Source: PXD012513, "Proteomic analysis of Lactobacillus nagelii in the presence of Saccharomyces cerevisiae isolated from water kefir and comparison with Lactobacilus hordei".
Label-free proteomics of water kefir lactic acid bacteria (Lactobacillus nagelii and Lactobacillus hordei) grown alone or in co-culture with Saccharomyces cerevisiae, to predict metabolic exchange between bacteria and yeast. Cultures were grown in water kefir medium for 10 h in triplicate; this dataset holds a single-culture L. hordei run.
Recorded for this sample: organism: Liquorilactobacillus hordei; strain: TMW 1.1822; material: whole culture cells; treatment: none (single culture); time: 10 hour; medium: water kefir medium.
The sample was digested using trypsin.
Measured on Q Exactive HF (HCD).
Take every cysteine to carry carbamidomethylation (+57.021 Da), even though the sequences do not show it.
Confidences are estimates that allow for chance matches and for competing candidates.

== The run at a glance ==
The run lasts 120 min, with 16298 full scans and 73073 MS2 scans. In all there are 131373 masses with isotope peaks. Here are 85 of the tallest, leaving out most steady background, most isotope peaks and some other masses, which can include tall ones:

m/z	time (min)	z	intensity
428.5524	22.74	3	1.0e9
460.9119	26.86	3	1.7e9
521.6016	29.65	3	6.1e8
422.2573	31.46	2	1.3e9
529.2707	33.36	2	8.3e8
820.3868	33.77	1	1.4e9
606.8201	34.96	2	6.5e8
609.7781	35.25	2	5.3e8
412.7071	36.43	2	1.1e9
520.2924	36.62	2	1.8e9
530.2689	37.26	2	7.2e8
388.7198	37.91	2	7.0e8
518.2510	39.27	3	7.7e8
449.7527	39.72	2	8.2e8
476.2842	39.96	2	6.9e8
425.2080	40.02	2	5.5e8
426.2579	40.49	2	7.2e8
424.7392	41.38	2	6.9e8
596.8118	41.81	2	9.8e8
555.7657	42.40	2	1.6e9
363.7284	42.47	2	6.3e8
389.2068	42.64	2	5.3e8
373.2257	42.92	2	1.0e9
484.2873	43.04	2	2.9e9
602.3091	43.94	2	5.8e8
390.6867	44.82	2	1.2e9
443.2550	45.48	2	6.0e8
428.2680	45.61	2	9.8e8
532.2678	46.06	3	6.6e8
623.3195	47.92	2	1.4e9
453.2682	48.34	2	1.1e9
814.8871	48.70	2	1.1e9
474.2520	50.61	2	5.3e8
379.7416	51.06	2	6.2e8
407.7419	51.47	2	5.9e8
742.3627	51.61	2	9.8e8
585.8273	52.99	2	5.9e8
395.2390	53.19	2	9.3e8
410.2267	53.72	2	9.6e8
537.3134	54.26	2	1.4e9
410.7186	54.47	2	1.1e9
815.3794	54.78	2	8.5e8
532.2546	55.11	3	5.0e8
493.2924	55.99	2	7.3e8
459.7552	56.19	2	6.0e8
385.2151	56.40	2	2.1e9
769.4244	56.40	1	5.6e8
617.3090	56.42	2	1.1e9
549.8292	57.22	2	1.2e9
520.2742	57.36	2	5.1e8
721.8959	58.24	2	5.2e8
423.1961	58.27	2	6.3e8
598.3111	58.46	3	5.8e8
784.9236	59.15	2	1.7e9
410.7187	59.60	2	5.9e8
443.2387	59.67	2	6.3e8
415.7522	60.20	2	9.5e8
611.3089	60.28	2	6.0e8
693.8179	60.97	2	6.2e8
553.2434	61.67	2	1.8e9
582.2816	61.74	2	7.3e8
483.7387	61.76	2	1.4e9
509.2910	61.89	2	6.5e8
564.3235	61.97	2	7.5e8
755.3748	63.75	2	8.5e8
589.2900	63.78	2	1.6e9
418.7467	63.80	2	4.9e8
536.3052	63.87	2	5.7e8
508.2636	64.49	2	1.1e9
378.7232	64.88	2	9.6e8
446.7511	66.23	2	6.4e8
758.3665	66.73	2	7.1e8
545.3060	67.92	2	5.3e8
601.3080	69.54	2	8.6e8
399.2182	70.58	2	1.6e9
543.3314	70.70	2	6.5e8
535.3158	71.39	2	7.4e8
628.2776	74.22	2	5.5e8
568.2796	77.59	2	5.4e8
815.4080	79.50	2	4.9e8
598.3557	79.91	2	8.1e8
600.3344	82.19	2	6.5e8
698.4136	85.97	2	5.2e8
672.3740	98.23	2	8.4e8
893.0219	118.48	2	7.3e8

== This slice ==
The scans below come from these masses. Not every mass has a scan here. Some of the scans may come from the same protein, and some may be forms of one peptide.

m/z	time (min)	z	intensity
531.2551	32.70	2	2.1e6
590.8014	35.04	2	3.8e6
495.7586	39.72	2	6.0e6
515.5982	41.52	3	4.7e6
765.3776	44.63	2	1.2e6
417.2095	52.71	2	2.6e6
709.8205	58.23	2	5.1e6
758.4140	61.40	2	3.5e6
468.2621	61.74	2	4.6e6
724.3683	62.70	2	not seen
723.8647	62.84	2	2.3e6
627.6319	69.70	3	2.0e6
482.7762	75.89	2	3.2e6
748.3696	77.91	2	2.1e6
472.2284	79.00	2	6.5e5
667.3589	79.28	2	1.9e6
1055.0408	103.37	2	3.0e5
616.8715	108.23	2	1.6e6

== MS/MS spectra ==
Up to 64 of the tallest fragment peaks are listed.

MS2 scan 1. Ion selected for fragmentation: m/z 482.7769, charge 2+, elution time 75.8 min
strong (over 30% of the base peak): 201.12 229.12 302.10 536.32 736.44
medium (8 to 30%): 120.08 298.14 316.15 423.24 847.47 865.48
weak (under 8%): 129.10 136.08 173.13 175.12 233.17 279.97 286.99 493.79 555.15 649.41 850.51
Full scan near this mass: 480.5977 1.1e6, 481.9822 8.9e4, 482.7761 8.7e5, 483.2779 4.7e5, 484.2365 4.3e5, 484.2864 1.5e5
What it could be: {"VESIITFR": "almost certain"}
Fragment annotation: 175.12 y1, 423.24 y3, 536.32 y4, 649.41 y5, 736.44 y6, 865.48 y7, 229.12 b2, 316.15 b3, 847.47 y7-H2O, 298.14 b3-H2O, 201.12 a2, 120.08 imm(F)

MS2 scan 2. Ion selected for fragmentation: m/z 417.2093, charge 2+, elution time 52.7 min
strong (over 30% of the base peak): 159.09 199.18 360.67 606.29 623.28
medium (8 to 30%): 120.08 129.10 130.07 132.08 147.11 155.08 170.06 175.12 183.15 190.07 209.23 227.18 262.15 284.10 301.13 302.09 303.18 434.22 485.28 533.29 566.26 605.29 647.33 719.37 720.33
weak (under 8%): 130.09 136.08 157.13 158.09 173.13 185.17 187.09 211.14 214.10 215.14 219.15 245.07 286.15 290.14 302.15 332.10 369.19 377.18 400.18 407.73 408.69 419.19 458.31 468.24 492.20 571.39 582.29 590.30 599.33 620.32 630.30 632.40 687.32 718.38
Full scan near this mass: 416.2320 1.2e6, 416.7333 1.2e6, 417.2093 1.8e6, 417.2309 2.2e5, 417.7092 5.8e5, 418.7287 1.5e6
What it could be: {"LPGFEDR": "almost certain"}
Fragment annotation: 175.12 y1, 290.14 y2, 419.19 y3, 566.26 y4, 623.28 y5, 720.33 y6, 360.67 y6++, 211.14 b2, 158.09 y1-NH3, 183.15 a2, 408.69 precursor-NH3++, 302.15 int. PGF, 120.08 imm(F)

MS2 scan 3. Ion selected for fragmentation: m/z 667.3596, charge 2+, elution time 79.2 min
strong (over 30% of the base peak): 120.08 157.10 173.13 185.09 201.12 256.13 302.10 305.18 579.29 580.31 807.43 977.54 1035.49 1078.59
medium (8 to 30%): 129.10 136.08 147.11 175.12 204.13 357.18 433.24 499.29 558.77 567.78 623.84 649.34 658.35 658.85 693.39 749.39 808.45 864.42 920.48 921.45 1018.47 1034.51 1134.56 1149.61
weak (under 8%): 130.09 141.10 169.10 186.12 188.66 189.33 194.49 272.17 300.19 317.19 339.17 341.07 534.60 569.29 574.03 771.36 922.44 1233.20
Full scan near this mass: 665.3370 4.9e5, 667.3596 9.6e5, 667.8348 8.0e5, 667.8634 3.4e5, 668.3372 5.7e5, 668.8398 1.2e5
What it could be: {"SPATGLNLFQTGK": "almost certain"}
Fragment annotation: 147.11 y1, 204.13 y2, 305.18 y3, 433.24 y4, 580.31 y5, 693.39 y6, 807.43 y7, 977.54 y9, 1078.59 y10, 1149.61 y11, 623.84 y12++, 185.09 b2, 256.13 b3, 357.18 b4, 129.10 y1-H2O, 130.09 y1-NH3, 186.12 y2-H2O, 339.17 b4-H2O, 157.10 a2, 658.35 precursor-H2O++, 658.85 precursor-NH3++, 141.10 int. PA-CO, 169.10 int. PA, 120.08 imm(F)

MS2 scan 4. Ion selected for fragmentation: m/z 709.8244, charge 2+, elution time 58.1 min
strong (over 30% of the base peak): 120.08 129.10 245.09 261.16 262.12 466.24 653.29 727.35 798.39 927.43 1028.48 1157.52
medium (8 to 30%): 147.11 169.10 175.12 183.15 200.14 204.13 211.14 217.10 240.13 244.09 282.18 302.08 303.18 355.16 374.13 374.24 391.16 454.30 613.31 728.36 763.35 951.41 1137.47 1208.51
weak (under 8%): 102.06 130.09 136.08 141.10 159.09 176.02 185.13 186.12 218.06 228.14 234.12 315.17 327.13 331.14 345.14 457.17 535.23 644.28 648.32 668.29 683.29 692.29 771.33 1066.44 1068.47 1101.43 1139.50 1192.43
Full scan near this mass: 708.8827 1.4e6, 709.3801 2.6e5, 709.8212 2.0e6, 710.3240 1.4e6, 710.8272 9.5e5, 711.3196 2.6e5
What it could be: {"FNETEANFYQR": "highly likely"}
Fragment annotation: 175.12 y1, 303.18 y2, 466.24 y3, 613.31 y4, 727.35 y5, 798.39 y6, 927.43 y7, 1028.48 y8, 1157.52 y9, 262.12 b2, 391.16 b3, 692.29 b6, 1139.50 y9-H2O, 245.09 b2-NH3, 374.13 b3-NH3, 234.12 a2, 244.09 int. NE, 327.13 int. NET-H2O, 345.14 int. NET, 102.06 imm(E), 120.08 imm(F), 136.08 imm(Y)

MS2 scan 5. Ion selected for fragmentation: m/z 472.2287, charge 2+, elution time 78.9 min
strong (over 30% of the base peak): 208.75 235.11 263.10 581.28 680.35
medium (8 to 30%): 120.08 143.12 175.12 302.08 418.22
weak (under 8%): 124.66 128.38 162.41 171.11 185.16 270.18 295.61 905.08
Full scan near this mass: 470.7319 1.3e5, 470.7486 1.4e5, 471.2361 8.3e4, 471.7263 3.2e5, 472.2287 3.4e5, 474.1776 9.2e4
What it could be: {"DFVYGWR selected as M+1": "almost certain"}
Fragment annotation: 175.12 y1, 418.22 y3, 581.28 y4, 680.35 y5, 263.10 b2, 235.11 a2, 120.08 imm(F)

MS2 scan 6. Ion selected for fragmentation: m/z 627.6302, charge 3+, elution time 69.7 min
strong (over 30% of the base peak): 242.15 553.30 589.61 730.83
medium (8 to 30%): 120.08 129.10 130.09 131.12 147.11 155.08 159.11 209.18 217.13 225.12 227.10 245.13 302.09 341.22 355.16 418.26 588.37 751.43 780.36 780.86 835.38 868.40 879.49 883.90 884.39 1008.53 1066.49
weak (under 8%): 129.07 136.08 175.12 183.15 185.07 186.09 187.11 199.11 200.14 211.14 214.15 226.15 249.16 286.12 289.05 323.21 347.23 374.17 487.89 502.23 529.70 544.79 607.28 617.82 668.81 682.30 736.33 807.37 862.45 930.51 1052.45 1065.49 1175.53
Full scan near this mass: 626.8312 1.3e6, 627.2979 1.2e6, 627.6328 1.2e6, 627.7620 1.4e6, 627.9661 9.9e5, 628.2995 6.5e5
What it could be: {"LPGFEDREISEMSGGQK selected as M+1": "highly likely"}
Fragment annotation: 147.11 y1, 607.28 y6, 736.33 y7, 1065.49 y10, 668.81 y12++, 835.38 y15++, 883.90 y16++, 589.61 y16+++, 211.14 b2, 129.10 y1-H2O, 130.09 y1-NH3, 183.15 a2, 120.08 imm(F), 1066.49 y10 13C

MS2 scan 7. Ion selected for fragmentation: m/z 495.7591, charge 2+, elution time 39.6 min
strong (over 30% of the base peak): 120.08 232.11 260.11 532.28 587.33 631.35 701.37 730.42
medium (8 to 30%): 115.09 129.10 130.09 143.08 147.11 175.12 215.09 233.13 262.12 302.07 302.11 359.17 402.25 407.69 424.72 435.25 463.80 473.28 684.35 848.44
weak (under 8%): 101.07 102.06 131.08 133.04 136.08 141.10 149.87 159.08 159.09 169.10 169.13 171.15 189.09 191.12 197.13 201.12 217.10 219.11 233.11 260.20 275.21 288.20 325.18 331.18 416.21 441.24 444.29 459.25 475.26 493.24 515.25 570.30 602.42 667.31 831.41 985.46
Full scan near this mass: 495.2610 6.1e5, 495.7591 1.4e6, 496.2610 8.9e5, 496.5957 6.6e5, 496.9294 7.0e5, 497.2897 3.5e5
What it could be: {"AAFNNANIR": "almost certain"}
Fragment annotation: 175.12 y1, 288.20 y2, 402.25 y3, 473.28 y4, 587.33 y5, 701.37 y6, 848.44 y7, 424.72 y7++, 143.08 b2, 570.30 y5-NH3, 684.35 y6-NH3, 831.41 y7-NH3, 416.21 y7-NH3++, 115.09 a2, 120.08 imm(F)

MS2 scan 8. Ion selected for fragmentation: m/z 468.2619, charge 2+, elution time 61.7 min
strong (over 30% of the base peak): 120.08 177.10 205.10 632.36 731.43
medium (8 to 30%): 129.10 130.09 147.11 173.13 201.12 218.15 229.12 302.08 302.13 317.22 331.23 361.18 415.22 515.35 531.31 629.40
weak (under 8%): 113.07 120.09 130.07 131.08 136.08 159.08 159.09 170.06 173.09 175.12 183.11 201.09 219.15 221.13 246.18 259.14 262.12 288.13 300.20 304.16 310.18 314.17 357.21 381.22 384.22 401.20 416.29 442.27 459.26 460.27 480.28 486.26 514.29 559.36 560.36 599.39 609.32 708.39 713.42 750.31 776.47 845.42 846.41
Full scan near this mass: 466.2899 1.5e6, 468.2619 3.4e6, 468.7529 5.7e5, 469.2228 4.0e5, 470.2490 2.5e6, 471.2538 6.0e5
What it could be: {"GFVTAELAK": "almost certain"}
Fragment annotation: 147.11 y1, 218.15 y2, 331.23 y3, 460.27 y4, 531.31 y5, 632.36 y6, 731.43 y7, 205.10 b2, 304.16 b3, 129.10 y1-H2O, 130.09 y1-NH3, 201.12 y2-NH3, 442.27 y4-H2O, 514.29 y5-NH3, 713.42 y7-H2O, 357.21 y7-H2O++, 177.10 a2, 459.26 precursor-H2O++, 173.09 int. TA, 201.09 int. AE, 302.13 int. TAE, 314.17 int. AEL, 401.20 int. VTAE, 415.22 int. TAEL, 120.08 imm(F)
Probable second peptide in the scan: GTFNVVAVK, 2+, precursor 467.77. Ions: 159.08 b2, 246.18 y2, 317.22 y3, 416.29 y4, 515.35 y5, 629.40 y6, 776.47 y7

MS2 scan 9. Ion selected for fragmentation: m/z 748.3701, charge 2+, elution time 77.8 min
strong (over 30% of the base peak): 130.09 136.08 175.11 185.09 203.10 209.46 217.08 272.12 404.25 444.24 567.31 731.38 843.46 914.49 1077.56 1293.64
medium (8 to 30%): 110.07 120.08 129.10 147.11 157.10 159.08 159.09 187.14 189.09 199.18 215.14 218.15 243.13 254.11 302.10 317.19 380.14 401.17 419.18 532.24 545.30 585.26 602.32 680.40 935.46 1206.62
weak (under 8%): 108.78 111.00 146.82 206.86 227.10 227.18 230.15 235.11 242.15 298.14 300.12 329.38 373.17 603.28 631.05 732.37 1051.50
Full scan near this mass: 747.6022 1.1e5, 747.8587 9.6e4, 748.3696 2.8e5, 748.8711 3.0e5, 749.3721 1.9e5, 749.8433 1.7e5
What it could be: {"TTSEYAYLYSGIK": "almost certain"}
Fragment annotation: 147.11 y1, 404.25 y4, 567.31 y5, 680.40 y6, 843.46 y7, 914.49 y8, 1077.56 y9, 1206.62 y10, 1293.64 y11, 203.10 b2, 419.18 b4, 129.10 y1-H2O, 130.09 y1-NH3, 185.09 b2-H2O, 272.12 b3-H2O, 401.17 b4-H2O, 175.11 a2, 189.09 int. TS, 217.08 int. SE, 235.11 int. YA, 380.14 int. SEY, 136.08 imm(Y)

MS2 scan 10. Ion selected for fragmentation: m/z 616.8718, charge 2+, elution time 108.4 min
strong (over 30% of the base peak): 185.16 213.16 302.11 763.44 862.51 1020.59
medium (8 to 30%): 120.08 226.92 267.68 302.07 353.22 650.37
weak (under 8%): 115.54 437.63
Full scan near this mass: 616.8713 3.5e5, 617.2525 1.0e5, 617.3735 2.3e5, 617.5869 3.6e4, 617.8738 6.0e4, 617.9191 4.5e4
What it could be: {"VIGTVISQLFR": "highly likely"}
Fragment annotation: 650.37 y5, 763.44 y6, 862.51 y7, 1020.59 y9, 213.16 b2, 353.22 b4-H2O, 185.16 a2, 120.08 imm(F)

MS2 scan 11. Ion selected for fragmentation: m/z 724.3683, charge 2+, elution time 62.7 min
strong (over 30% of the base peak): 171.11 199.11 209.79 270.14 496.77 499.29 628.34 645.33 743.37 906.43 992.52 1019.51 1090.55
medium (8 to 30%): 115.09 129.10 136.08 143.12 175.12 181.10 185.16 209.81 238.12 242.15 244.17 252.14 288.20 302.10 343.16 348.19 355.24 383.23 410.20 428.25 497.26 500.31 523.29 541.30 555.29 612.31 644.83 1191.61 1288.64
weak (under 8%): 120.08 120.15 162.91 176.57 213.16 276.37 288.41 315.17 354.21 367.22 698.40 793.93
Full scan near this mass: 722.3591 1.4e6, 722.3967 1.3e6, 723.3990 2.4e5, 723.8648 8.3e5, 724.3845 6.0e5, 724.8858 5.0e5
What it could be: {"GTPTAIYDEPLNR selected as M+1": "almost certain"}
Fragment annotation: 175.12 y1, 499.29 y4, 628.34 y5, 743.37 y6, 906.43 y7, 1019.51 y8, 1090.55 y9, 1191.61 y10, 1288.64 y11, 644.83 y11++, 541.30 b6, 238.12 b3-H2O, 410.20 b5-H2O, 523.29 b6-H2O, 252.14 int. PTA-H2O, 270.14 int. PTA, 348.19 int. AIY, 383.23 int. PTAI, 136.08 imm(Y), 645.33 y11++ 13C

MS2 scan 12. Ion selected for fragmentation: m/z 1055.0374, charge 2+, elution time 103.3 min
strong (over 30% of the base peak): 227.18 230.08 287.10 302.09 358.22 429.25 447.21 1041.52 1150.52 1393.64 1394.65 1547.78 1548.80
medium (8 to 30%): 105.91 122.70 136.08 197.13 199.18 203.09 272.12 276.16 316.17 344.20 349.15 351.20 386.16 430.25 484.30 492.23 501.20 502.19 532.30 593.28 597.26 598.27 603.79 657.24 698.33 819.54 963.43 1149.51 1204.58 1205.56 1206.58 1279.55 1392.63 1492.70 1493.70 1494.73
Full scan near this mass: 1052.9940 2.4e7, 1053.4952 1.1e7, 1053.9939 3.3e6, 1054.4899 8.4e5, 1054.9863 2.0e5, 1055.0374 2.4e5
What it could be: {"LLMAMPVFYPQNQQAVEK selected as M+2": "highly likely"}
Fragment annotation: 276.16 y2, 1041.52 y9, 1547.78 y13, 227.18 b2, 358.22 b3, 429.25 b4, 199.18 a2, 316.17 int. LMA, 344.20 int. PVF, 447.21 int. LMAM, 136.08 imm(Y), 1548.80 y13 13C

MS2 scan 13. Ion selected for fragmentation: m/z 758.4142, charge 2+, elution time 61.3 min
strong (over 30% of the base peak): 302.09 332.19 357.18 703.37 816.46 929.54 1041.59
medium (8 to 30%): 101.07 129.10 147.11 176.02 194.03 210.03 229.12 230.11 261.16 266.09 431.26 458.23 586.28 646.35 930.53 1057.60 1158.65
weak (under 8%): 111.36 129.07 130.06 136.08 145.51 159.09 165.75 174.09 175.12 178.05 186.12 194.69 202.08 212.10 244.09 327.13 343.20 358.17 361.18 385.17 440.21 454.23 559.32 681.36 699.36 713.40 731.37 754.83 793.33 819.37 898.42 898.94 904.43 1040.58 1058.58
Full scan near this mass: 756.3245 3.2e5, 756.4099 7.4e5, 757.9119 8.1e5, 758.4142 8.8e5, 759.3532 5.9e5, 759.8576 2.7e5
What it could be: {"LDQTQLLGSQVANK selected as M+1": "almost certain"}
Fragment annotation: 147.11 y1, 261.16 y2, 332.19 y3, 431.26 y4, 559.32 y5, 646.35 y6, 703.37 y7, 816.46 y8, 929.54 y9, 1057.60 y10, 1158.65 y11, 229.12 b2, 357.18 b3, 458.23 b4, 586.28 b5, 699.36 b6, 129.10 y1-H2O, 1040.58 y10-NH3, 440.21 b4-H2O, 681.36 b6-H2O, 212.10 int. QT-H2O, 230.11 int. QT, 244.09 int. DQ, 343.20 int. TQL, 358.17 int. QTQ, 101.07 imm(Q)

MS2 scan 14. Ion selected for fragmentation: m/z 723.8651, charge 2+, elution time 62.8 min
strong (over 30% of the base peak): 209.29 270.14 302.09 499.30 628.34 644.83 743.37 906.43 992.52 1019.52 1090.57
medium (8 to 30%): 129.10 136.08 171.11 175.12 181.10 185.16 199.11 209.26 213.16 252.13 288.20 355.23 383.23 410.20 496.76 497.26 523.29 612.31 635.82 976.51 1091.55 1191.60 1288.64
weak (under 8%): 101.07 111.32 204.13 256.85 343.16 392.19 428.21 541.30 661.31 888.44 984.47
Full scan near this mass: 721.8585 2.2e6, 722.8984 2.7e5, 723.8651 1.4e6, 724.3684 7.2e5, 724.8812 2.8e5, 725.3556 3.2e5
What it could be: {"GTPTAIYDEPLNR": "almost certain"}
Fragment annotation: 175.12 y1, 499.30 y4, 628.34 y5, 743.37 y6, 906.43 y7, 1019.52 y8, 1090.57 y9, 1191.60 y10, 1288.64 y11, 644.83 y11++, 428.21 b5, 541.30 b6, 635.82 y11-H2O++, 410.20 b5-H2O, 523.29 b6-H2O, 171.11 int. TP-CO, 181.10 int. TP-H2O, 199.11 int. TP, 252.13 int. PTA-H2O, 270.14 int. PTA, 383.23 int. PTAI, 136.08 imm(Y)

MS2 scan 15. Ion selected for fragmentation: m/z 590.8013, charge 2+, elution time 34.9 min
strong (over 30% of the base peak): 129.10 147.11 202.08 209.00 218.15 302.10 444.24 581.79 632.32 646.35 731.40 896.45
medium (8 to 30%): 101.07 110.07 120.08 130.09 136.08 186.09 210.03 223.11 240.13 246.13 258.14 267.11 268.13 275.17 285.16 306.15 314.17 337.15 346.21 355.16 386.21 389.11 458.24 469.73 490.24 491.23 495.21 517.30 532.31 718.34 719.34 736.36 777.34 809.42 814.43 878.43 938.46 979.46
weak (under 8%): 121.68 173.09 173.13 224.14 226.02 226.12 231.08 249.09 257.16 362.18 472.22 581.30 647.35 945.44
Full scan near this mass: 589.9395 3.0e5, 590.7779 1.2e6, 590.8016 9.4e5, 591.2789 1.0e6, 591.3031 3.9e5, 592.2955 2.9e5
What it could be: {"QGVSYNSVQAK": "almost certain"}
Fragment annotation: 147.11 y1, 218.15 y2, 346.21 y3, 532.31 y5, 646.35 y6, 809.42 y7, 896.45 y8, 186.09 b2, 285.16 b3, 129.10 y1-H2O, 130.09 y1-NH3, 258.14 y5-NH3++, 878.43 y8-H2O, 268.13 b3-NH3, 355.16 b4-NH3, 945.44 b9-H2O, 101.07 a1, 257.16 a3, 581.79 precursor-H2O++, 386.21 int. SVQA, 136.08 imm(Y)
Probable second peptide in the scan: SNTM(ox)VDLEQK, 2+, precursor 590.78. Ions: 202.08 b2, 275.17 y2, 517.30 y4, 632.32 y5, 731.40 y6, 777.34 b7

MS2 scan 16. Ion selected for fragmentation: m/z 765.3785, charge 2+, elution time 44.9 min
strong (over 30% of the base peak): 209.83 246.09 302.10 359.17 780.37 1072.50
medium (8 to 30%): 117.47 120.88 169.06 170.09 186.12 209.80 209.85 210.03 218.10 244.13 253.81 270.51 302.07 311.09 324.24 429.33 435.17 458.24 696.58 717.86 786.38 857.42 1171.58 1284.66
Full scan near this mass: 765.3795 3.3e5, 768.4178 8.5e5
What it could be: {"NMIVNTAGPAHNYK": "highly likely"}
Fragment annotation: 786.38 y7, 857.42 y8, 1072.50 y10, 1171.58 y11, 1284.66 y12, 246.09 b2, 359.17 b3, 458.24 b4, 218.10 a2

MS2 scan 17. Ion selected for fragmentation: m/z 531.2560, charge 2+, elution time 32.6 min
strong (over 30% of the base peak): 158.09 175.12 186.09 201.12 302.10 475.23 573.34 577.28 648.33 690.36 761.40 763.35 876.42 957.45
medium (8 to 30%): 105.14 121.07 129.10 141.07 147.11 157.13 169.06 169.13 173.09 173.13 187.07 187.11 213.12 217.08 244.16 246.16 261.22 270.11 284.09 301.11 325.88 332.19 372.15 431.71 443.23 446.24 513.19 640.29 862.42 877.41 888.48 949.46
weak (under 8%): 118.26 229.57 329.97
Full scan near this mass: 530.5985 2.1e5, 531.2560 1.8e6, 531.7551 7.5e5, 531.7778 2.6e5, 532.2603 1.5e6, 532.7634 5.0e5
What it could be: {"NADAIMNGQK": "almost certain"}
Fragment annotation: 147.11 y1, 332.19 y3, 446.24 y4, 577.28 y5, 690.36 y6, 761.40 y7, 876.42 y8, 186.09 b2, 301.11 b3, 372.15 b4, 129.10 y1-H2O, 169.06 b2-NH3, 284.09 b3-NH3, 158.09 a2, 187.07 int. AD

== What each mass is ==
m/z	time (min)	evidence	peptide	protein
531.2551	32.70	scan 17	NADAIMNGQK	Solute-binding protein family 5 domain-containing protein (A0A3S6QQU6)
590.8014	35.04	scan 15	QGVSYNSVQAK	Solute-binding protein family 5 domain-containing protein (A0A3S6QQU6)
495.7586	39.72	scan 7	AAFNNANIR	Solute-binding protein family 5 domain-containing protein (A0A3S6QQU6)
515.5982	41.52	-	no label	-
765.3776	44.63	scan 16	NMIVNTAGPAHNYK	Solute-binding protein family 5 domain-containing protein (A0A3S6QQU6)
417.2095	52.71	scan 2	LPGFEDR	potA
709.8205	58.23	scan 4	FNETEANFYQR	potA
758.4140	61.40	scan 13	LDQTQLLGSQVANK selected as M+1	Solute-binding protein family 5 domain-containing protein (A0A3S6QQU6)
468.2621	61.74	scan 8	GFVTAELAK	Solute-binding protein family 5 domain-containing protein (A0A3S6QQU6)
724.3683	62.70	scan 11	GTPTAIYDEPLNR selected as M+1	potA
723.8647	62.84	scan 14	GTPTAIYDEPLNR	potA
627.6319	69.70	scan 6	LPGFEDREISEMSGGQK selected as M+1	potA
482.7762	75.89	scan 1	VESIITFR	potA
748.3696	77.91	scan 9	TTSEYAYLYSGIK	Solute-binding protein family 5 domain-containing protein (A0A3S6QQU6)
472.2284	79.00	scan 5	DFVYGWR selected as M+1	Solute-binding protein family 5 domain-containing protein (A0A3S6QQU6)
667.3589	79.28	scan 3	SPATGLNLFQTGK	Solute-binding protein family 5 domain-containing protein (A0A3S6QQU6)
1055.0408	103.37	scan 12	LLMAMPVFYPQNQQAVEK selected as M+2	Solute-binding protein family 5 domain-containing protein (A0A3S6QQU6)
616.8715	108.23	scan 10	VIGTVISQLFR	potA

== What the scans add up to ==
- Scans 1, 2, 4, 6, 10, 11 and 14: 6 peptides of Spermidine/putrescine import ATP-binding protein PotA (potA, A0A3S6QQK8, Liquorilactobacillus hordei). These scans cover residues 2-9, 125-141, 218-230, 291-301 and 345-355 of its 362 residues.
- Scans 3, 5, 7, 8, 9, 12, 13, 15, 16 and 17: 10 peptides of Solute-binding protein family 5 domain-containing protein (BSQ49_09670, A0A3S6QQU6, Liquorilactobacillus hordei). These scans cover residues 114-120, 127-149, 177-194, 250-276, 307-315, 341-349, 365-375 and 531-544 of its 549 residues.